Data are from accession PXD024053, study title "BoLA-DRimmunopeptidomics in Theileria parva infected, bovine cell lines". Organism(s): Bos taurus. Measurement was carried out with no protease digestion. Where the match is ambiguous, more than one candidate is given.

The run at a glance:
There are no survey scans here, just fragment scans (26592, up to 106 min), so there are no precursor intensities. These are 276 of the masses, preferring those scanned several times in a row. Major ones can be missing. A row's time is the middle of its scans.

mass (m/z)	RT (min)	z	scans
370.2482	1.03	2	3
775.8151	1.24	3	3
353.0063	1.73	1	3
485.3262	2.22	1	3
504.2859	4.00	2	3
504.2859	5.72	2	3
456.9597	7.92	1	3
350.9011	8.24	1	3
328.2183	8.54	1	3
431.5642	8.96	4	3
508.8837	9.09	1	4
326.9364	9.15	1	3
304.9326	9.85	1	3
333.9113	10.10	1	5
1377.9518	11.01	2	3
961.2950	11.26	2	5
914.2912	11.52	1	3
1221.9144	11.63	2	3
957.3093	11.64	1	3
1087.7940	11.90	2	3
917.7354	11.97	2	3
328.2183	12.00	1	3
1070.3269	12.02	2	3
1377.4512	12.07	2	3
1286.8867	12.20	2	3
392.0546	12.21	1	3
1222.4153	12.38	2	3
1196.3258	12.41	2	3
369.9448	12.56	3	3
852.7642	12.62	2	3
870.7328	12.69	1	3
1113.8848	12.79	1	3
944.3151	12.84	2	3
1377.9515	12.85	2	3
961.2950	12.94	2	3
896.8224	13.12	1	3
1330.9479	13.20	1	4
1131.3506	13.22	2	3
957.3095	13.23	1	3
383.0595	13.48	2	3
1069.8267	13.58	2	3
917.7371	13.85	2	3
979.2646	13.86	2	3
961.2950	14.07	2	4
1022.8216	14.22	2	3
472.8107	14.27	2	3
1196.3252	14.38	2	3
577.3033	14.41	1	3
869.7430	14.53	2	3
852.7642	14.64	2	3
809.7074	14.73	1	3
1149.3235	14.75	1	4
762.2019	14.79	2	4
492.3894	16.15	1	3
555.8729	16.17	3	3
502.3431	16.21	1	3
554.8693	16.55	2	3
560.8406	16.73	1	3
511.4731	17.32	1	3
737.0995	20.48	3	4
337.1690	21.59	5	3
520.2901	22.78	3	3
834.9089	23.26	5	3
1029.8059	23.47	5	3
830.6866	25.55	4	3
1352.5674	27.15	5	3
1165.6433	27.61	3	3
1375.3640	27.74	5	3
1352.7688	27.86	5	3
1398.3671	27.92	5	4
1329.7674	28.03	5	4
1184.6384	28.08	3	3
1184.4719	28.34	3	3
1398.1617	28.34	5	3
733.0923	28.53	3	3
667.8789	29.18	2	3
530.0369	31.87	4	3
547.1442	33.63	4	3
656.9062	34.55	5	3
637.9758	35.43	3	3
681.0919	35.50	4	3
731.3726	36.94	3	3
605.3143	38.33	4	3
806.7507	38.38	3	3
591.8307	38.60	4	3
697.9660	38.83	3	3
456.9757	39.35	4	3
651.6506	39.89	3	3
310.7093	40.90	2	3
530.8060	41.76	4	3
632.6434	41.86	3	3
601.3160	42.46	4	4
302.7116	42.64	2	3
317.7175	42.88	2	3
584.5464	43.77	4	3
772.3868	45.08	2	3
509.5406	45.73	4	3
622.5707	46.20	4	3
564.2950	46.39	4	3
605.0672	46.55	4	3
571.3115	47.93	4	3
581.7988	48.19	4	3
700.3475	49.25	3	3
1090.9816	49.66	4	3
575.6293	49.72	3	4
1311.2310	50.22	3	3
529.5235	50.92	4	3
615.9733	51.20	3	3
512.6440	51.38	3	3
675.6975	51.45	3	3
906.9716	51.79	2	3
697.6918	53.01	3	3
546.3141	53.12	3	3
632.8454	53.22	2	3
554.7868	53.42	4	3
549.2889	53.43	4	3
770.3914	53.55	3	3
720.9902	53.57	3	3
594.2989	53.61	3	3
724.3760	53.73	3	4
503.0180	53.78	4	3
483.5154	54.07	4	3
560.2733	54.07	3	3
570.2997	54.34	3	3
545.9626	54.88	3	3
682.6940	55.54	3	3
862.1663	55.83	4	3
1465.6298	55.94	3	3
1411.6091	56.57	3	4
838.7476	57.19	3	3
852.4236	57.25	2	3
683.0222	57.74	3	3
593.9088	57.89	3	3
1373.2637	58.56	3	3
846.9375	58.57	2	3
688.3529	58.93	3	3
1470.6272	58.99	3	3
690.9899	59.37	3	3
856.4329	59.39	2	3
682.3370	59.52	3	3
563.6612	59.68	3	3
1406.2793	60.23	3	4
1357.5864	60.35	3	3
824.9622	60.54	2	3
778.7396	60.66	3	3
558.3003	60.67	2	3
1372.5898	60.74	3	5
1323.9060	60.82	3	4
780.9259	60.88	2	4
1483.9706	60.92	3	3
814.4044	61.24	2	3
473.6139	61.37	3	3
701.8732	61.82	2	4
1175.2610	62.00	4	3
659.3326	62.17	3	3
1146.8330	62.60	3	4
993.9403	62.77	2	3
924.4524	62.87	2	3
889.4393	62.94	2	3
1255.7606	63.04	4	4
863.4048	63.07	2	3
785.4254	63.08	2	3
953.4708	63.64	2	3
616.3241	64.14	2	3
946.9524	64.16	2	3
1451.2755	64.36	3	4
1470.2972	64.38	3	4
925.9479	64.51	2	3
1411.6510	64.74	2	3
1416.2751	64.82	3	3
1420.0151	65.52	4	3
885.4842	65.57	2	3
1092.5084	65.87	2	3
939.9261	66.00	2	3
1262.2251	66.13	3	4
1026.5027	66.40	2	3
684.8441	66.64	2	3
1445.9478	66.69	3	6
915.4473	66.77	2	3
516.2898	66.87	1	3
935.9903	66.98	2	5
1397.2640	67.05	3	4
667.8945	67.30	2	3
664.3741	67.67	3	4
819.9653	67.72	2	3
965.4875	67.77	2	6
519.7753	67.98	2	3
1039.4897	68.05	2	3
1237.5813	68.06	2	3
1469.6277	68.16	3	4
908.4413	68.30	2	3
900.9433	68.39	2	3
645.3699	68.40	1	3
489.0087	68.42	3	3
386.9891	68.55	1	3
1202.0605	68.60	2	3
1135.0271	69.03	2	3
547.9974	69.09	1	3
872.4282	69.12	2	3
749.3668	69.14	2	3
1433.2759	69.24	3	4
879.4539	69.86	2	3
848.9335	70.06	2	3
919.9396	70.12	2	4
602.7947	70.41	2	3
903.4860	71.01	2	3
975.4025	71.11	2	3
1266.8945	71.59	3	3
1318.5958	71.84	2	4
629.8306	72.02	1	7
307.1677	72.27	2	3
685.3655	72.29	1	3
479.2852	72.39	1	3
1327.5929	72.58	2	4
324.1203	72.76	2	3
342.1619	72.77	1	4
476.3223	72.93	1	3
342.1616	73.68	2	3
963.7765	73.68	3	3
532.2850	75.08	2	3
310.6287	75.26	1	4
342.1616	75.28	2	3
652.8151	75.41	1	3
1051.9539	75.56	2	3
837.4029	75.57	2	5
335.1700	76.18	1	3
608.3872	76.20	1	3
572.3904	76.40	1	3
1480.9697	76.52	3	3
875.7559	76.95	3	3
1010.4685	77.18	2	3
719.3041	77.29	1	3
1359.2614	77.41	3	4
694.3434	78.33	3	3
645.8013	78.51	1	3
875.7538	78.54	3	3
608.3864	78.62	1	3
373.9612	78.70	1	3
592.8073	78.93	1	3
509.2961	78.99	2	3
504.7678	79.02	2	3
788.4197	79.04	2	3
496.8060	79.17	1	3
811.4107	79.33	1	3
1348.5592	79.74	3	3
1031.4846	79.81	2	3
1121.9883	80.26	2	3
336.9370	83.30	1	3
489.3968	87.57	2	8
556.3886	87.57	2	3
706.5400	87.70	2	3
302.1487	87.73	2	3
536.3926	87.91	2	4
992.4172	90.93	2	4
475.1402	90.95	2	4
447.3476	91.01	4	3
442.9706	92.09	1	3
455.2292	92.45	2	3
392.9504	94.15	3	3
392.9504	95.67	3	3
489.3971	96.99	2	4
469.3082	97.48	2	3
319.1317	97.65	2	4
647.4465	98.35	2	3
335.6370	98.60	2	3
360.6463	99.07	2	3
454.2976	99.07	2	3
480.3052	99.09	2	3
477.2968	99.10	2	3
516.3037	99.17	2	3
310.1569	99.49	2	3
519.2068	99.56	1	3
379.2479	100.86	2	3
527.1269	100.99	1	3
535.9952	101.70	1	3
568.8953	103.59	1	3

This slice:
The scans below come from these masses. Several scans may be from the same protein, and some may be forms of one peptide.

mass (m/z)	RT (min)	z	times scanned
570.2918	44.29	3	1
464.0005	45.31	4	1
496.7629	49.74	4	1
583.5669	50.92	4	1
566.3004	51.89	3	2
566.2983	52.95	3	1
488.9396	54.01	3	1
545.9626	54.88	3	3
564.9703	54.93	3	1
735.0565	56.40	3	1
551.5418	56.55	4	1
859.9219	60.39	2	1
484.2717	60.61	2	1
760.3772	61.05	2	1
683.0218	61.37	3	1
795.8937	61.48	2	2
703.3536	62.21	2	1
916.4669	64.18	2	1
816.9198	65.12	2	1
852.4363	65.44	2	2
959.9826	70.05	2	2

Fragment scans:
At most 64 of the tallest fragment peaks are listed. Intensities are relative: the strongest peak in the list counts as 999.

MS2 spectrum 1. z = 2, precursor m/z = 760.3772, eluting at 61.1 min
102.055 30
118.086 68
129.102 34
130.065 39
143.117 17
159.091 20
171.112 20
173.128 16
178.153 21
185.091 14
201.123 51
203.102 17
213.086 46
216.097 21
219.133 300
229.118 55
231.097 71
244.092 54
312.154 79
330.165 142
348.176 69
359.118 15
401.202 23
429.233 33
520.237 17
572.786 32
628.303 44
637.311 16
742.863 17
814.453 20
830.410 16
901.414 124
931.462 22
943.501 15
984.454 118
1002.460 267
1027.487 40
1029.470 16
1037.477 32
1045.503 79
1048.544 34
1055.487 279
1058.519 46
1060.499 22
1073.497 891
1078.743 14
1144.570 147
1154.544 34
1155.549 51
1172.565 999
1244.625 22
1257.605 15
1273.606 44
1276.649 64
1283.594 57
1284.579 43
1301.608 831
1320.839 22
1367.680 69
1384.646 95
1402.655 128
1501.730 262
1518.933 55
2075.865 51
Rank 1: NEDLRSWTAVETV
Reliability: 99%
Peaks accounted for: 118.086 = y1; 219.133 = y2; 348.176 = y3; 1048.544 = y9; 1276.649 = y11; 244.092 = b2; 359.118 = b3; 628.303 = b5; 901.414 = b7; 1002.460 = b8; 1073.497 = b9; 1172.565 = b10; 1301.608 = b11; 1402.655 = b12; 201.123 = y2-18; 330.165 = y3-18; 429.233 = y4-18; 984.454 = b8-18; 1055.487 = b9-18; 1155.549 = b10-17; 1283.594 = b11-18; 1284.579 = b11-17; 1384.646 = b12-18; 216.097 = a2; 1045.503 = a9; 1144.570 = a10; 1273.606 = a11; 143.117 = internal AV-28; 171.112 = internal AV; 203.102 = internal ET-28; 213.086 = internal ET-18; 229.118 = internal DL; 231.097 = internal ET; 401.202 = internal TAVE; 102.055 = imm. E; 159.091 = imm. W

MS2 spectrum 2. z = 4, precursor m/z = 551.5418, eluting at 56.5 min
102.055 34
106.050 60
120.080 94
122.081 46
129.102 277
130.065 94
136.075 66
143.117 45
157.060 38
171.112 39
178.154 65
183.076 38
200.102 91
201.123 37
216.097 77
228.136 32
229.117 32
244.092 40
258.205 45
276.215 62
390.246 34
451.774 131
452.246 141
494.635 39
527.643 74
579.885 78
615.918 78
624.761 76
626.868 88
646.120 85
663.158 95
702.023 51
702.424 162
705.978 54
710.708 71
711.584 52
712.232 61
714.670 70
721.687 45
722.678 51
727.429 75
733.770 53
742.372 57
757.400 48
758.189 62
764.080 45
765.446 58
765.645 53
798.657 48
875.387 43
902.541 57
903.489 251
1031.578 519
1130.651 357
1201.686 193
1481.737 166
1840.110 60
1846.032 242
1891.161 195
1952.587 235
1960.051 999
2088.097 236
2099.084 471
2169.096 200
Compared with scan 1, the neutral mass is about 683.40 Da heavier. The peaks in common include scan 1's b2. Moved by the same mass: that scan's y2 to 902.541 (y8 here), y3 to 1031.578 (y9 here), y11 to 1960.051 (y17 here).
Rank 1: NEDLRSWTAVETVAQISKR
Reliability: 90%
Peaks accounted for: 390.246 = y3; 702.424 = y6; 902.541 = y8; 451.774 = y8^2; 1031.578 = y9; 1130.651 = y10; 1201.686 = y11; 1960.051 = y17; 244.092 = b2; 216.097 = a2; 102.055 = imm. E

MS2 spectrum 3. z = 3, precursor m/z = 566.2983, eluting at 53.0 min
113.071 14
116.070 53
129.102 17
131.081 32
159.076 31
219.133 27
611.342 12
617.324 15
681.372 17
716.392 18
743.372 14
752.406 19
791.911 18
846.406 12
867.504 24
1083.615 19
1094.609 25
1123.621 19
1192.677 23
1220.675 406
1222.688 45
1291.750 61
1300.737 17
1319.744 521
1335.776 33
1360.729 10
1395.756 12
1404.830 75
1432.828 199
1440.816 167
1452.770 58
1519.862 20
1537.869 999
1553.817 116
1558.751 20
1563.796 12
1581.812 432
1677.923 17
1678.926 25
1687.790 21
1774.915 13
Rank 1: RYFLTAVSRPGFGEP
Reliability: 95%
Peaks accounted for: 116.070 = y1; 846.406 = y8; 681.372 = b5; 752.406 = b6; 1094.609 = b9; 1395.756 = b12; 1452.770 = b13; 1581.812 = b14; 1563.796 = b14-18; 1553.817 = a14

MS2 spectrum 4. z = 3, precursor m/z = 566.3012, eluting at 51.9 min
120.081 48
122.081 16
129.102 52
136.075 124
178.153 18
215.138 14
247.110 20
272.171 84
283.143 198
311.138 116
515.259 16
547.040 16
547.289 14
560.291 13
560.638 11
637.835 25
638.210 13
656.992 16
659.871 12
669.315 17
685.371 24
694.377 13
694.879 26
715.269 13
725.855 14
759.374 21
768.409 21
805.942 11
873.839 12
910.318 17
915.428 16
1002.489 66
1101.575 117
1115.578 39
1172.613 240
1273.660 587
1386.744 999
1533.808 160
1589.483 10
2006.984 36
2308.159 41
Rank 1: YFLTAVSRPGFGEPR
Reliability: 99%
Peaks accounted for: 272.171 = y2; 759.374 = y7; 1101.575 = y10; 1172.613 = y11; 1273.660 = y12; 1386.744 = y13; 1533.808 = y14; 311.138 = b2; 283.143 = a2; 560.291 = parent-18^3; 215.138 = internal LT; 120.081 = imm. F; 136.075 = imm. Y

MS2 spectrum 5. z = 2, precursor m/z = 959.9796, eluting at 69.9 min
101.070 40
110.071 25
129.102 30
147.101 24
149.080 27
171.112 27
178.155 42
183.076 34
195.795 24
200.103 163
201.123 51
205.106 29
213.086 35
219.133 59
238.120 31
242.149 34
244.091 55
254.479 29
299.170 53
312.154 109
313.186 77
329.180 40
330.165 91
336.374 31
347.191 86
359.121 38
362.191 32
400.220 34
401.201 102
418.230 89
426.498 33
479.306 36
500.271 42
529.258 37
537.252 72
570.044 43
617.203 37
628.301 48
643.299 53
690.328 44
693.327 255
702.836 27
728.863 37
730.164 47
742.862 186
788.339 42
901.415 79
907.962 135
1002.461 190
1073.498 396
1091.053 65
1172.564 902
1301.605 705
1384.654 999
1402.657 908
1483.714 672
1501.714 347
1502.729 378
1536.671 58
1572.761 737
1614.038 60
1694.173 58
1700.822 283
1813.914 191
Compared with scan 1, this peptide measures about 399.20 Da heavier. Recurring here: that scan's b3, b5, b7, b8, b9, b10, b11 and b12.
Rank 1: NEDLRSWTAVETVAQIS
Reliability: 99%
Peaks accounted for: 219.133 = y2; 347.191 = y3; 418.230 = y4; 244.091 = b2; 359.121 = b3; 628.301 = b5; 901.415 = b7; 1002.461 = b8; 1073.498 = b9; 537.252 = b9^2; 1172.564 = b10; 1301.605 = b11; 1402.657 = b12; 1501.714 = b13; 1572.761 = b14; 1700.822 = b15; 1813.914 = b16; 201.123 = y2-18; 329.180 = y3-18; 330.165 = y3-17; 400.220 = y4-18; 401.201 = y4-17; 500.271 = y5-17; 1384.654 = b12-18; 693.327 = b12-17^2; 1483.714 = b13-18; 171.112 = internal AV; 200.103 = internal AQ; 242.149 = internal QI; 299.170 = internal VAQ; 313.186 = internal AQI; 101.070 = imm. Q; 1502.729 = b13+i

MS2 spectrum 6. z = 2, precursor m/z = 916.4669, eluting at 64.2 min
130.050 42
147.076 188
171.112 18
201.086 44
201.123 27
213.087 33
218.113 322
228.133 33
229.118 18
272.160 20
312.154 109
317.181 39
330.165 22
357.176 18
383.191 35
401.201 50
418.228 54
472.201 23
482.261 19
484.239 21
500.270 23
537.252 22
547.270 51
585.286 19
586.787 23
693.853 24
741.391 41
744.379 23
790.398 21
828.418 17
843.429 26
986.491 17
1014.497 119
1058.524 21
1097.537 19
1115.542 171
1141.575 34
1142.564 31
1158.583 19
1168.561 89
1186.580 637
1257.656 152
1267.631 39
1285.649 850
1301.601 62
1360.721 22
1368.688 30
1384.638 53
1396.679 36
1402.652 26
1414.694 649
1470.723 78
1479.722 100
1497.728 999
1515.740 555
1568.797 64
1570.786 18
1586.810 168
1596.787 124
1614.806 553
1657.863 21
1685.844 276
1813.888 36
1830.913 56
Rank 1: LNEDLRSWTAVETVAQ
Reliability: 99%
Peaks accounted for: 147.076 = y1; 218.113 = y2; 317.181 = y3; 418.228 = y4; 547.270 = y5; 1360.721 = y12; 228.133 = b2; 357.176 = b3; 472.201 = b4; 585.286 = b5; 741.391 = b6; 828.418 = b7; 1014.497 = b8; 1115.542 = b9; 1186.580 = b10; 1285.649 = b11; 1414.694 = b12; 1515.740 = b13; 1614.806 = b14; 1685.844 = b15; 843.429 = b15^2; 130.050 = y1-17; 201.086 = y2-17; 401.201 = y4-17; 986.491 = y9-18; 1097.537 = b9-18; 1168.561 = b10-18; 1267.631 = b11-18; 1396.679 = b12-18; 1497.728 = b13-18; 1596.787 = b14-18; 1158.583 = a10; 1257.656 = a11; 1586.810 = a14; 171.112 = internal AV; 201.123 = internal TV; 229.118 = internal DL; 272.160 = internal TAV; 312.154 = internal VET-18; 330.165 = internal VET

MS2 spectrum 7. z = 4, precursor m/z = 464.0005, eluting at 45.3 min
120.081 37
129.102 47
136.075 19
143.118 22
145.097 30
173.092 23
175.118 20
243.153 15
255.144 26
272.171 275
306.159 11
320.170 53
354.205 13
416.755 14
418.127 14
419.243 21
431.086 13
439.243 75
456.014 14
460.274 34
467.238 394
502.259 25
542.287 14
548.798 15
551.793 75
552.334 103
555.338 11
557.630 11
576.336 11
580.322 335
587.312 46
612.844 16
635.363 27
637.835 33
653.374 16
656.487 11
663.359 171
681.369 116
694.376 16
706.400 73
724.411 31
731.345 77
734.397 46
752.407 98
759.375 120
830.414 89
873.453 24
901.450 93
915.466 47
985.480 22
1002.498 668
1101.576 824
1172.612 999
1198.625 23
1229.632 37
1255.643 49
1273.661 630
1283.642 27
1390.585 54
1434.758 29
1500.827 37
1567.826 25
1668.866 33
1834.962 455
Relative to scan 4, this peptide measures about 156.09 Da heavier. Shared peaks include scan 4's y2, y7, y10, y11 and y12. Moved by the same mass: scan 4's b2 to 467.238 (b3 here).
Rank 1: RYFLTAVSRPGFGEPR
Reliability: 99%
Peaks accounted for: 175.118 = y1; 272.171 = y2; 759.375 = y7; 1101.576 = y10; 1172.612 = y11; 1273.661 = y12; 320.170 = b2; 467.238 = b3; 580.322 = b4; 681.369 = b5; 752.407 = b6; 255.144 = y2-17; 985.480 = y9-17; 542.287 = y10-18^2; 1255.643 = y12-18; 663.359 = b5-18; 734.397 = b6-18; 1434.758 = b13-18; 439.243 = a3; 653.374 = a5; 724.411 = a6; 145.097 = internal TA-28; 173.092 = internal TA; 120.081 = imm. F; 136.075 = imm. Y

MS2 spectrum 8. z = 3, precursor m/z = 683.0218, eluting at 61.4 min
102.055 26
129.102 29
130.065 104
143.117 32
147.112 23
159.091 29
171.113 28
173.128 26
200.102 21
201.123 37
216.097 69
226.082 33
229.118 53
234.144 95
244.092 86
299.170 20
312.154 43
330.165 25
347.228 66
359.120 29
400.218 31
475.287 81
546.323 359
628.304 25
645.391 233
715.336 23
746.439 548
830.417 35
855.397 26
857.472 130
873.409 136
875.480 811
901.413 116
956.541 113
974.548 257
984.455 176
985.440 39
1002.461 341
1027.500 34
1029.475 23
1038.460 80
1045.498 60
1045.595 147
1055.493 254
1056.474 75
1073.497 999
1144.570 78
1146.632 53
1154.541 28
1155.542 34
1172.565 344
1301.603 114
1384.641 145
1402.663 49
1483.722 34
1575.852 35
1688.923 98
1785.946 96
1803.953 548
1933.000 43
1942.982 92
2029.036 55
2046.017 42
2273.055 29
Compared with scan 5, this peptide measures about 128.10 Da heavier. The peaks in common include that scan's b3, b5, b7, b8, b9, b10, b11 and b12. Moved by the same mass: scan 5's y2 to 347.228 (y3 here), y3 to 475.287 (y4 here), y4 to 546.323 (y5 here).
Rank 1: NEDLRSWTAVETVAQISK
Reliability: 99%
Peaks accounted for: 147.112 = y1; 234.144 = y2; 347.228 = y3; 475.287 = y4; 546.323 = y5; 645.391 = y6; 746.439 = y7; 875.480 = y8; 974.548 = y9; 1045.595 = y10; 1146.632 = y11; 1575.852 = y14; 1688.923 = y15; 1803.953 = y16; 1933.000 = y17; 244.092 = b2; 359.120 = b3; 628.304 = b5; 715.336 = b6; 901.413 = b7; 1002.461 = b8; 1073.497 = b9; 1172.565 = b10; 1301.603 = b11; 1402.663 = b12; 129.102 = y1-18; 857.472 = y8-18; 956.541 = y9-18; 1785.946 = y16-18; 226.082 = b2-18; 984.455 = b8-18; 985.440 = b8-17; 1055.493 = b9-18; 1056.474 = b9-17; 1155.542 = b10-17; 1384.641 = b12-18; 1483.722 = b13-18; 216.097 = a2; 1045.498 = a9; 1144.570 = a10; 143.117 = internal AV-28; 171.113 = internal AV; 173.128 = internal TV-28; 200.102 = internal AQ; 201.123 = internal TV; 229.118 = internal DL; 299.170 = internal VAQ; 312.154 = internal VET-18; 330.165 = internal VET; 400.218 = internal TVAQ; 102.055 = imm. E; 159.091 = imm. W

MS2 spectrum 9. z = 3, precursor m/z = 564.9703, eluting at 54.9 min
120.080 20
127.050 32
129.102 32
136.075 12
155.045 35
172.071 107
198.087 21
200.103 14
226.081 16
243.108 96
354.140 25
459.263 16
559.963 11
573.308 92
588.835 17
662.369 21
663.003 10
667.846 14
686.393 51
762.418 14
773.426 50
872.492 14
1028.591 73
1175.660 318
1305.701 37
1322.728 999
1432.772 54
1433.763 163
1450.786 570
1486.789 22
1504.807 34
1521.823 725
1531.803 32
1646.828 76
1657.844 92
Rank 1: GNAQFFRVSLNNLRG
Reliability: 99%
Peaks accounted for: 459.263 = y4; 573.308 = y5; 686.393 = y6; 773.426 = y7; 872.492 = y8; 1028.591 = y9; 1175.660 = y10; 1322.728 = y11; 1450.786 = y12; 1521.823 = y13; 172.071 = b2; 243.108 = b3; 1305.701 = y11-17; 1432.772 = y12-18; 1433.763 = y12-17; 1504.807 = y13-17; 155.045 = b2-17; 226.081 = b3-17; 354.140 = b4-17; 200.103 = internal AQ; 120.080 = imm. F

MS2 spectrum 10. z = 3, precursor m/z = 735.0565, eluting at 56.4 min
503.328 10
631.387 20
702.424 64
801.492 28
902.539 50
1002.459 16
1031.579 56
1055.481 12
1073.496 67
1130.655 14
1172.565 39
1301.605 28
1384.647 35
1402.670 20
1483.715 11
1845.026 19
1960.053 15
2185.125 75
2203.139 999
The same neutral mass as scan 2, at another charge and at about the same time. The peaks in common include that scan's y6, y8, y9, y10 and y17.
Rank 1: NEDLRSWTAVETVAQISKR
Reliability: 99%
Peaks accounted for: 503.328 = y4; 631.387 = y5; 702.424 = y6; 801.492 = y7; 902.539 = y8; 1031.579 = y9; 1130.655 = y10; 1845.026 = y16; 1960.053 = y17; 1002.459 = b8; 1073.496 = b9; 1172.565 = b10; 1301.605 = b11; 1055.481 = b9-18; 1384.647 = b12-18; 1483.715 = b13-18; 2203.139 = parent

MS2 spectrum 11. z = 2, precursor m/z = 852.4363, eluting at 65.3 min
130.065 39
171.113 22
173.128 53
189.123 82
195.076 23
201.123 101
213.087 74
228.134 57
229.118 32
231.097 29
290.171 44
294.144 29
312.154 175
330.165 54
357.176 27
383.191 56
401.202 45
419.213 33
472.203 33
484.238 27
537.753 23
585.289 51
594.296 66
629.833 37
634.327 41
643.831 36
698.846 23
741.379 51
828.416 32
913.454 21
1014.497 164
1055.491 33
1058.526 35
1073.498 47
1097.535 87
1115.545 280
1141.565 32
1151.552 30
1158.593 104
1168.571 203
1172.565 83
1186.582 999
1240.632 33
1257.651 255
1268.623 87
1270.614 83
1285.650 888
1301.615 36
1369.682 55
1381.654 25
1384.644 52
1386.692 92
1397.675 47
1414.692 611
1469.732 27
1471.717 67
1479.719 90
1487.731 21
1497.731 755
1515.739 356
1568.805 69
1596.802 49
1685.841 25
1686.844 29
Relative to scan 6, this peptide measures about 128.06 Da lighter. Recurring here: scan 6's b5, b7, b8, b9, b10, b11, b12 and b13. Shifted by that mass: scan 6's y3 to 189.123 (y2 here), y4 to 290.171 (y3 here), y5 to 419.213 (y4 here).
Rank 1: LNEDLRSWTAVETVA
Reliability: 99%
Peaks accounted for: 189.123 = y2; 290.171 = y3; 419.213 = y4; 228.134 = b2; 357.176 = b3; 472.203 = b4; 585.289 = b5; 828.416 = b7; 1014.497 = b8; 1115.545 = b9; 1186.582 = b10; 1285.650 = b11; 1414.692 = b12; 1515.739 = b13; 171.113 = y2-18; 401.202 = y4-18; 1097.535 = b9-18; 1168.571 = b10-18; 1268.623 = b11-17; 634.327 = b11-18^2; 1397.675 = b12-17; 698.846 = b12-18^2; 1497.731 = b13-18; 1596.802 = b14-18; 1158.593 = a10; 1257.651 = a11; 1386.692 = a12; 173.128 = internal TV-28; 201.123 = internal TV; 213.087 = internal ET-18; 229.118 = internal DL; 231.097 = internal ET; 312.154 = internal VET-18; 330.165 = internal VET

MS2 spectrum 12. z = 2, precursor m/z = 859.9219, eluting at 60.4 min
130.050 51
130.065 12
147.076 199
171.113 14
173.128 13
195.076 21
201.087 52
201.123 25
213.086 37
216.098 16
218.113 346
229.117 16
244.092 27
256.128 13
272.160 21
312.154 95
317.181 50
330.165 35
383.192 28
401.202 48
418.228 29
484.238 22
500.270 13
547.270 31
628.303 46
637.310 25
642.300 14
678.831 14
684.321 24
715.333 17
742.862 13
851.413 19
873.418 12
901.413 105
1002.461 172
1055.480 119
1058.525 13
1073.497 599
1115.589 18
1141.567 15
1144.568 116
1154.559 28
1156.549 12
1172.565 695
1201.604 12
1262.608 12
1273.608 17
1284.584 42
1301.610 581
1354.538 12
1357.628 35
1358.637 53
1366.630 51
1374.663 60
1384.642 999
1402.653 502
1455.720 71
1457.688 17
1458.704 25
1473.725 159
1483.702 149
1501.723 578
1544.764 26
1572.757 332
Against scan 6, the neutral mass is about 113.09 Da lighter. The peaks in common include scan 6's y1, y2, y3, y4 and y5. Shifted by that mass: that scan's b3 to 244.092 (b2 here), b6 to 628.303 (b5 here), b7 to 715.333 (b6 here), b8 to 901.413 (b7 here), b9 to 1002.461 (b8 here).
Rank 1: NEDLRSWTAVETVAQ
Reliability: 99%
Peaks accounted for: 147.076 = y1; 218.113 = y2; 317.181 = y3; 418.228 = y4; 547.270 = y5; 244.092 = b2; 628.303 = b5; 715.333 = b6; 901.413 = b7; 1002.461 = b8; 1073.497 = b9; 1172.565 = b10; 1301.610 = b11; 1402.653 = b12; 1501.723 = b13; 1572.757 = b14; 130.050 = y1-17; 201.087 = y2-17; 401.202 = y4-17; 1055.480 = b9-18; 1154.559 = b10-18; 1284.584 = b11-17; 642.300 = b11-18^2; 1384.642 = b12-18; 1483.702 = b13-18; 216.098 = a2; 873.418 = a7; 1144.568 = a10; 1273.608 = a11; 1374.663 = a12; 1473.725 = a13; 1544.764 = a14; 851.413 = parent-17^2; 171.113 = internal AV; 173.128 = internal TV-28; 201.123 = internal TV; 229.117 = internal DL; 272.160 = internal TAV; 312.154 = internal VET-18; 330.165 = internal VET

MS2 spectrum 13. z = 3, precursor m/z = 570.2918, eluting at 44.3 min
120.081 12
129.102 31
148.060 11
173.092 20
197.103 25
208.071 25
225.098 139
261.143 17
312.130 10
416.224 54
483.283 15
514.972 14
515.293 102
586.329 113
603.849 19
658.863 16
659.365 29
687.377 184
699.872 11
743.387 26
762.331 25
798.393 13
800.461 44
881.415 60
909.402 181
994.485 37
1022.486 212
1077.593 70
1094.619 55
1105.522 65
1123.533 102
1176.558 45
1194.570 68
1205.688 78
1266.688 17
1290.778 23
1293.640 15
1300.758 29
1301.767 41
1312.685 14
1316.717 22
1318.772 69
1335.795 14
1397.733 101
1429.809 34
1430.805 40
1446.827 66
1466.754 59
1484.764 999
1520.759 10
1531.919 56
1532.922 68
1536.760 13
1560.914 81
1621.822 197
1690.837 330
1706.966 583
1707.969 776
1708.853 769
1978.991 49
Rank 1: SHSMRYFLTAVSRPG
Reliability: 99%
Peaks accounted for: 173.092 = y2; 416.224 = y4; 515.293 = y5; 586.329 = y6; 687.377 = y7; 800.461 = y8; 1266.688 = y11; 1397.733 = y12; 1484.764 = y13; 1621.822 = y14; 225.098 = b2; 312.130 = b3; 762.331 = b6; 909.402 = b7; 1022.486 = b8; 1123.533 = b9; 1194.570 = b10; 1293.640 = b11; 1536.760 = b13; 1466.754 = y13-18; 1105.522 = b9-18; 1176.558 = b10-18; 197.103 = a2; 994.485 = a8; 1708.853 = parent; 120.081 = imm. F

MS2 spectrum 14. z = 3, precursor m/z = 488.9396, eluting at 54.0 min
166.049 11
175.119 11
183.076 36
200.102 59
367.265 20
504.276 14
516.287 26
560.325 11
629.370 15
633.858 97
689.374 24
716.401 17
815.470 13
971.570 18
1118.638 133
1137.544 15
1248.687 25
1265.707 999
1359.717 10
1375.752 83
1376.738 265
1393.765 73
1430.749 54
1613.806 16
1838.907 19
Rank 1: AQFFRVSLNNLR
Reliability: 99%
Peaks accounted for: 175.119 = y1; 516.287 = y4; 629.370 = y5; 716.401 = y6; 815.470 = y7; 971.570 = y8; 1118.638 = y9; 1265.707 = y10; 1393.765 = y11; 200.102 = b2; 1248.687 = y10-17; 1375.752 = y11-18; 1376.738 = y11-17; 183.076 = b2-17

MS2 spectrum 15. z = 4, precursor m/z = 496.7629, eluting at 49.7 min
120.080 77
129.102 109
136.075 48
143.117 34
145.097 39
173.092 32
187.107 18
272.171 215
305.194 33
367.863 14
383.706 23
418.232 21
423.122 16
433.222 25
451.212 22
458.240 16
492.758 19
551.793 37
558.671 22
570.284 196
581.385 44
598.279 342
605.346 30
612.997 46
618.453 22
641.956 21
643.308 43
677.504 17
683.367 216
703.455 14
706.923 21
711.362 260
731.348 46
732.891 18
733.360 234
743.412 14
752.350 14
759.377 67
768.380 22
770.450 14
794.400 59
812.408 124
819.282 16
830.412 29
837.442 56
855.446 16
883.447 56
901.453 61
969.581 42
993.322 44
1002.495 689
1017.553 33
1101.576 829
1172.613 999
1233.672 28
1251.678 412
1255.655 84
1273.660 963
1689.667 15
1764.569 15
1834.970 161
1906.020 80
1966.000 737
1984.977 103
Compared with scan 7, this peptide measures about 131.05 Da heavier. The peaks in common include that scan's y2, y7, y10, y11 and y12. Shifted by that mass: that scan's b2 to 451.212 (b3 here), b3 to 598.279 (b4 here), b4 to 711.362 (b5 here), b5 to 812.408 (b6 here), b6 to 883.447 (b7 here).
Rank 1: MRYFLTAVSRPGFGEPR
Reliability: 99%
Peaks accounted for: 272.171 = y2; 759.377 = y7; 1101.576 = y10; 367.863 = y10^3; 1172.613 = y11; 1273.660 = y12; 451.212 = b3; 598.279 = b4; 711.362 = b5; 812.408 = b6; 883.447 = b7; 492.758 = y9-18^2; 1255.655 = y12-18; 1834.970 = y16-18; 794.400 = b6-18; 433.222 = b7-18^2; 570.284 = a4; 683.367 = a5; 855.446 = a7; 145.097 = internal TA-28; 173.092 = internal TA; 187.107 = internal VS; 120.080 = imm. F; 136.075 = imm. Y

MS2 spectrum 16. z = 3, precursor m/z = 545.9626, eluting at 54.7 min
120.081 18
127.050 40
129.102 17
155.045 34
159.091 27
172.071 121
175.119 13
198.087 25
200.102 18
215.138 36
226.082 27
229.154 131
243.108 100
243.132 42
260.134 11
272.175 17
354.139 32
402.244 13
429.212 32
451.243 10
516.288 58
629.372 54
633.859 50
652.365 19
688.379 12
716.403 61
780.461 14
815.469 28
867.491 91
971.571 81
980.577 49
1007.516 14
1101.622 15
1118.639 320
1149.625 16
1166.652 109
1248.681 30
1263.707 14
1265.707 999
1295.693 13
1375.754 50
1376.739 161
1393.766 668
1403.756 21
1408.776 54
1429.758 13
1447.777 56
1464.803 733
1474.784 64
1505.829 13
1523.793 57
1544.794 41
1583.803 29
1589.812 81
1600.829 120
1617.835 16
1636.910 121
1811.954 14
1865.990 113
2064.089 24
Relative to scan 9, the neutral mass is about 57.02 Da lighter. The peaks in common include scan 9's b2 and b3. Shifted by that mass: scan 9's y4 to 402.244 (y3 here), y5 to 516.288 (y4 here), y6 to 629.372 (y5 here), y7 to 716.403 (y6 here), y8 to 815.469 (y7 here).
Rank 1: GNAQFFRVSLNNLR
Reliability: 99%
Peaks accounted for: 175.119 = y1; 402.244 = y3; 516.288 = y4; 629.372 = y5; 716.403 = y6; 815.469 = y7; 971.571 = y8; 1118.639 = y9; 1265.707 = y10; 1393.766 = y11; 1464.803 = y12; 172.071 = b2; 243.108 = b3; 1101.622 = y9-17; 1248.681 = y10-17; 1375.754 = y11-18; 1376.739 = y11-17; 688.379 = y11-18^2; 1447.777 = y12-17; 155.045 = b2-17; 226.082 = b3-17; 354.139 = b4-17; 200.102 = internal AQ; 451.243 = internal FFR; 120.081 = imm. F

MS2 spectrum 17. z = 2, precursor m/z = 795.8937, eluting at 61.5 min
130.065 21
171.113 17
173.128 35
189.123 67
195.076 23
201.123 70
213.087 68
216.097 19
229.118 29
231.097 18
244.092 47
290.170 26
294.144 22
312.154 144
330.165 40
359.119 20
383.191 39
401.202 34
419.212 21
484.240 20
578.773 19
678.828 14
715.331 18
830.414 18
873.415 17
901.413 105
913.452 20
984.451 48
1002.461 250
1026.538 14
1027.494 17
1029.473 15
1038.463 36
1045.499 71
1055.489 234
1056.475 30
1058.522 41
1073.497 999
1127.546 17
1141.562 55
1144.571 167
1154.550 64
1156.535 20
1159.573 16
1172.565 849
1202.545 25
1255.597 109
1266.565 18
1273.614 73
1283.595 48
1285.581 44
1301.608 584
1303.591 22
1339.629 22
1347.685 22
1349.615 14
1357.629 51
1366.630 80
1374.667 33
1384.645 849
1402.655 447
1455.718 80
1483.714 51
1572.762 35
Compared with scan 1, the neutral mass is about 71.03 Da heavier. The peaks in common include that scan's b2, b3, b7, b8, b9, b10, b11 and b12. Moved by the same mass: that scan's y1 to 189.123 (y2 here), y2 to 290.170 (y3 here), y3 to 419.212 (y4 here), y11 to 1347.685 (y12 here).
Rank 1: NEDLRSWTAVETVA
Reliability: 95%
Peaks accounted for: 189.123 = y2; 290.170 = y3; 419.212 = y4; 1347.685 = y12; 244.092 = b2; 359.119 = b3; 715.331 = b6; 901.413 = b7; 1002.461 = b8; 1073.497 = b9; 1172.565 = b10; 1301.608 = b11; 1402.655 = b12; 171.113 = y2-18; 401.202 = y4-18; 984.451 = b8-18; 1055.489 = b9-18; 1056.475 = b9-17; 1154.550 = b10-18; 1283.595 = b11-18; 1384.645 = b12-18; 1483.714 = b13-18; 216.097 = a2; 873.415 = a7; 1045.499 = a9; 1144.571 = a10; 1273.614 = a11; 1374.667 = a12; 173.128 = internal TV-28; 201.123 = internal TV; 213.087 = internal ET-18; 229.118 = internal DL; 231.097 = internal ET; 312.154 = internal VET-18; 330.165 = internal VET

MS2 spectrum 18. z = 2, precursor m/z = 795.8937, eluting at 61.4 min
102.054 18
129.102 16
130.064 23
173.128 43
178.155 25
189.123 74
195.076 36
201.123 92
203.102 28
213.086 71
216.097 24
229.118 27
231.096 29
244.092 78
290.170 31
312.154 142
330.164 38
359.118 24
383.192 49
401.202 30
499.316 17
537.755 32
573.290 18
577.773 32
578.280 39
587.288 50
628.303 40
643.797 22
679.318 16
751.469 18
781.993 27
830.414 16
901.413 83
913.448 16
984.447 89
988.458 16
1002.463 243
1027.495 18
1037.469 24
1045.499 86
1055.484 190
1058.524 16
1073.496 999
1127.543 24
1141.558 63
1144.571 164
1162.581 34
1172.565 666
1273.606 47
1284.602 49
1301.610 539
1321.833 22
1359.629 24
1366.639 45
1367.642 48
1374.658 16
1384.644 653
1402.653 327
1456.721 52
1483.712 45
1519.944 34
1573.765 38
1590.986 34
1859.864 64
Same precursor as scan 17 and at about the same time. Recurring here: scan 17's b7, b8, b9, b10, b11, b12, y2 and y3.
Rank 1: NEDLRSWTAVETVA
Reliability: 99%
Peaks accounted for: 189.123 = y2; 290.170 = y3; 244.092 = b2; 359.118 = b3; 628.303 = b5; 901.413 = b7; 1002.463 = b8; 1073.496 = b9; 1172.565 = b10; 1301.610 = b11; 1402.653 = b12; 401.202 = y4-18; 984.447 = b8-18; 1055.484 = b9-18; 1384.644 = b12-18; 1483.712 = b13-18; 216.097 = a2; 1045.499 = a9; 1144.571 = a10; 1273.606 = a11; 1374.658 = a12; 173.128 = internal TV-28; 201.123 = internal TV; 203.102 = internal ET-28; 213.086 = internal ET-18; 229.118 = internal DL; 231.096 = internal ET; 312.154 = internal VET-18; 330.164 = internal VET; 102.054 = imm. E

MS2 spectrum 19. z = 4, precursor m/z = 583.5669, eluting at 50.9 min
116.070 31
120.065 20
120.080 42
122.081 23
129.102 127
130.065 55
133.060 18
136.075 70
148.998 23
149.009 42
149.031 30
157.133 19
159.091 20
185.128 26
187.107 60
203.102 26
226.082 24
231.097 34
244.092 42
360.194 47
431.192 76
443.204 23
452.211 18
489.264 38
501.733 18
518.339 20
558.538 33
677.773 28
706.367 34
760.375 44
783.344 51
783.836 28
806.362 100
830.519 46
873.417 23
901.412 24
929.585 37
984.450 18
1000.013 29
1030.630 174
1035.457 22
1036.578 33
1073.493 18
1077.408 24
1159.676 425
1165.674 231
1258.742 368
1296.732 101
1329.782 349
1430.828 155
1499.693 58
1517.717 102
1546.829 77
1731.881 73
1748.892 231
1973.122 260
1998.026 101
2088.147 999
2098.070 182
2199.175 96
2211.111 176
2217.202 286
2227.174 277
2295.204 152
Against scan 10, this peptide measures about 128.09 Da heavier. Shared peaks include scan 10's b9. Shifted by that mass: that scan's y6 to 830.519 (y7 here), y7 to 929.585 (y8 here), y8 to 1030.630 (y9 here), y9 to 1159.676 (y10 here), y10 to 1258.742 (y11 here).
Rank 1: NEDLRSWTAVETVAQISKRK
Reliability: 99%
Peaks accounted for: 518.339 = y4; 830.519 = y7; 929.585 = y8; 1030.630 = y9; 1159.676 = y10; 1258.742 = y11; 1329.782 = y12; 1430.828 = y13; 1973.122 = y17; 2088.147 = y18; 2217.202 = y19; 244.092 = b2; 901.412 = b7; 501.733 = b8^2; 1073.493 = b9; 129.102 = y1-18; 2199.175 = y19-18; 226.082 = b2-18; 984.450 = b8-18; 873.417 = a7; 203.102 = internal ET-28; 231.097 = internal ET; 159.091 = imm. W

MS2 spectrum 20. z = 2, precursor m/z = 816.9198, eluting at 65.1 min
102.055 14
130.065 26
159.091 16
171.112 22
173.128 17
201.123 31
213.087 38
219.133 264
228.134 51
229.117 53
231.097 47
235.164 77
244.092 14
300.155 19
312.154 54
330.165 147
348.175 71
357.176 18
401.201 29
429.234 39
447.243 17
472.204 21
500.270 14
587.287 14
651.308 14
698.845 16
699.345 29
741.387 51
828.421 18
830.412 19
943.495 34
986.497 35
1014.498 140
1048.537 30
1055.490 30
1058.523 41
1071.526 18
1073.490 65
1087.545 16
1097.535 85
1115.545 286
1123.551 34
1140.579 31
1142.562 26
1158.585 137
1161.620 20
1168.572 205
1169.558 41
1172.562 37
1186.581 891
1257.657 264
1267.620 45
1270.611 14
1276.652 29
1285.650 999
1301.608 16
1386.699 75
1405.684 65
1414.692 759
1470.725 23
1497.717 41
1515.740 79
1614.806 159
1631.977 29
Compared with scan 11, this peptide measures about 71.03 Da lighter. Recurring here: that scan's b4, b7, b8, b9, b10, b11, b12 and b13. Shifted by that mass: scan 11's y3 to 219.133 (y2 here), y4 to 348.175 (y3 here).
Rank 1: LNEDLRSWTAVETV
Reliability: 99%
Peaks accounted for: 219.133 = y2; 348.175 = y3; 447.243 = y4; 1048.537 = y9; 1161.620 = y10; 1276.652 = y11; 1405.684 = y12; 228.134 = b2; 357.176 = b3; 472.204 = b4; 741.387 = b6; 828.421 = b7; 1014.498 = b8; 1115.545 = b9; 1186.581 = b10; 1285.650 = b11; 1414.692 = b12; 1515.740 = b13; 201.123 = y2-18; 330.165 = y3-18; 429.234 = y4-18; 500.270 = y5-18; 1097.535 = b9-18; 1168.572 = b10-18; 1169.558 = b10-17; 698.845 = b12-18^2; 1497.717 = b13-18; 986.497 = a8; 1087.545 = a9; 1158.585 = a10; 1257.657 = a11; 1386.699 = a12; 171.112 = internal AV; 213.087 = internal ET-18; 229.117 = internal DL; 231.097 = internal ET; 244.092 = internal NE; 300.155 = internal AVE; 401.201 = internal TAVE; 102.055 = imm. E; 159.091 = imm. W

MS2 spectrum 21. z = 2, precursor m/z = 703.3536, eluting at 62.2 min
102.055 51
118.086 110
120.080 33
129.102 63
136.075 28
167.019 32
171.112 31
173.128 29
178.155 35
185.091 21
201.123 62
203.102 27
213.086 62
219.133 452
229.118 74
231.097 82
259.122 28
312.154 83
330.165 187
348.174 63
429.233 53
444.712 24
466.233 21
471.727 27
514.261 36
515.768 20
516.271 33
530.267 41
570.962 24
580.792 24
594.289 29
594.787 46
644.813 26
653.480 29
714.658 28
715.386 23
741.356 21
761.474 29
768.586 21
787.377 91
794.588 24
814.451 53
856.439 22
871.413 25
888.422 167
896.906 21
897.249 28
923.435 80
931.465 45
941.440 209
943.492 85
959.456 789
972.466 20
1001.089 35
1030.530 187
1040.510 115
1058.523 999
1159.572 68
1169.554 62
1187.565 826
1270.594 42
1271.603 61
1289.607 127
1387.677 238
Compared with scan 1, the neutral mass is about 114.05 Da lighter. Recurring here: that scan's y1, y2 and y3. Moved by the same mass: that scan's b5 to 514.261 (b4 here), b7 to 787.377 (b6 here), b8 to 888.422 (b7 here), b9 to 959.456 (b8 here), b10 to 1058.523 (b9 here).
Rank 1: EDLRSWTAVETV
Reliability: 98%
Peaks accounted for: 118.086 = y1; 219.133 = y2; 348.174 = y3; 514.261 = b4; 787.377 = b6; 888.422 = b7; 444.712 = b7^2; 959.456 = b8; 1058.523 = b9; 1187.565 = b10; 594.289 = b10^2; 644.813 = b11^2; 201.123 = y2-18; 429.233 = y4-18; 1030.530 = y9-18; 515.768 = y9-18^2; 941.440 = b8-18; 1040.510 = b9-18; 1169.554 = b10-18; 1270.594 = b11-18; 102.055 = a1; 330.165 = a3; 931.465 = a8; 1159.572 = a10; 171.112 = internal AV; 203.102 = internal ET-28; 213.086 = internal ET-18; 229.118 = internal DL; 231.097 = internal ET; 1271.603 = b11-18+i

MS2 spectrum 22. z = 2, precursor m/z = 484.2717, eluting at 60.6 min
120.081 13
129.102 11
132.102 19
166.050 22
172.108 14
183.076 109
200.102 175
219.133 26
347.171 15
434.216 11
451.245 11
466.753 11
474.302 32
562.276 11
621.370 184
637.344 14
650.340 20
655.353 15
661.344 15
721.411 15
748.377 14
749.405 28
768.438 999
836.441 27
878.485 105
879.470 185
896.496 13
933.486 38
Relative to scan 14, the neutral mass is about 497.27 Da lighter. Recurring here: scan 14's b2. Moved by the same mass: that scan's y5 to 132.102 (y1 here), y6 to 219.133 (y2 here), y8 to 474.302 (y4 here), y9 to 621.370 (y5 here), y10 to 768.438 (y6 here).
Rank 1: AQFFRVSL
Reliability: 98%
Peaks accounted for: 132.102 = y1; 219.133 = y2; 474.302 = y4; 621.370 = y5; 768.438 = y6; 896.496 = y7; 200.102 = b2; 347.171 = b3; 650.340 = b5; 749.405 = b6; 836.441 = b7; 878.485 = y7-18; 879.470 = y7-17; 183.076 = b2-17; 172.108 = a2; 721.411 = a6; 451.245 = internal FFR; 120.081 = imm. F

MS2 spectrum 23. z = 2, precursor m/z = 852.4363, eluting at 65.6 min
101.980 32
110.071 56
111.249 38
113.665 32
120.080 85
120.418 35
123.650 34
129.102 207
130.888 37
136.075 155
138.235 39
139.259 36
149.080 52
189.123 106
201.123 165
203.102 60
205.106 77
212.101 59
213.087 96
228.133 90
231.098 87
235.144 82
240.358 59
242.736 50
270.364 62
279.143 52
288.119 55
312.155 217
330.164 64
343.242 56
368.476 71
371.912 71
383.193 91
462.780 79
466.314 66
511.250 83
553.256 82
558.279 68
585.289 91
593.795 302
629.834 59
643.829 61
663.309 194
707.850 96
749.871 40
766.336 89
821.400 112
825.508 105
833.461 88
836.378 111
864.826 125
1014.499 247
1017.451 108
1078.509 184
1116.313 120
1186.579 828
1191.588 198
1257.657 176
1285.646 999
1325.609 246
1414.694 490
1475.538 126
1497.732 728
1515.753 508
Same precursor as scan 11 and at about the same time. Recurring here: scan 11's b2, b5, b8, b10, b11, b12, b13 and y2.
Rank 1: LNEDLRSWTAVETVA
Reliability: 99%
Peaks accounted for: 189.123 = y2; 228.133 = b2; 585.289 = b5; 1014.499 = b8; 558.279 = b9^2; 1186.579 = b10; 593.795 = b10^2; 1285.646 = b11; 1414.694 = b12; 707.850 = b12^2; 1515.753 = b13; 1497.732 = b13-18; 1257.657 = a11; 201.123 = internal TV; 203.102 = internal ET-28; 213.087 = internal ET-18; 231.098 = internal ET; 312.155 = internal VET-18; 330.164 = internal VET

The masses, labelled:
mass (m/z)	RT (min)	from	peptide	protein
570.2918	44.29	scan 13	SHSMRYFLTAVSRPG	MHC class I antigen (A0A7S6NJ38)
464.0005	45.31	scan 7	RYFLTAVSRPGFGEPR	MHC class I antigen (A0A7S6NJ38)
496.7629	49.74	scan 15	MRYFLTAVSRPGFGEPR	MHC class I antigen (A0A7S6NJ38)
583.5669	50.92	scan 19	NEDLRSWTAVETVAQISKRK	MHC class I antigen (A0A7S6NJ38)
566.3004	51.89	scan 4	YFLTAVSRPGFGEPR	MHC class I antigen (A0A7S6NJ38)
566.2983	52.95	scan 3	RYFLTAVSRPGFGEP	MHC class I antigen (A0A7S6NJ38)
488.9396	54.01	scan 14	AQFFRVSLNNLR	MHC class I antigen (A0A7S6NJ38)
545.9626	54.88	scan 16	GNAQFFRVSLNNLR	MHC class I antigen (A0A7S6NJ38)
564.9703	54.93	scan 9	GNAQFFRVSLNNLRG	MHC class I antigen (A0A7S6NJ38)
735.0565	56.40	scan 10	NEDLRSWTAVETVAQISKR	MHC class I antigen (A0A7S6NJ38)
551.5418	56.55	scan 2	NEDLRSWTAVETVAQISKR	MHC class I antigen (A0A7S6NJ38)
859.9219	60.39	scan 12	NEDLRSWTAVETVAQ	MHC class I antigen (A0A7S6NJ38)
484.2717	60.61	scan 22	AQFFRVSL	MHC class I antigen (A0A7S6NJ38)
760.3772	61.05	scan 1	NEDLRSWTAVETV	MHC class I antigen (A0A7S6NJ38)
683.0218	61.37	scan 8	NEDLRSWTAVETVAQISK	MHC class I antigen (A0A7S6NJ38)
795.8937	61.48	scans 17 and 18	NEDLRSWTAVETVA	MHC class I antigen (A0A7S6NJ38)
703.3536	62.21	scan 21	EDLRSWTAVETV	MHC class I antigen (A0A7S6NJ38)
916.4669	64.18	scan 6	LNEDLRSWTAVETVAQ	MHC class I antigen (A0A7S6NJ38)
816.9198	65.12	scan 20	LNEDLRSWTAVETV	MHC class I antigen (A0A7S6NJ38)
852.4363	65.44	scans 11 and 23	LNEDLRSWTAVETVA	MHC class I antigen (A0A7S6NJ38)
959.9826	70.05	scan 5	NEDLRSWTAVETVAQIS	MHC class I antigen (A0A7S6NJ38)

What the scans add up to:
- Scans 1, 2, 3, 4, 5, 6, 7, 8, 9, 10, 11, 12, 13, 14, 15, 16, 17, 18, 19, 20, 21, 22 and 23: 20 peptides of MHC class I antigen (A0A7S6NJ38). These scans cover residues 23-42, 90-104 and 147-167 of its 359 residues.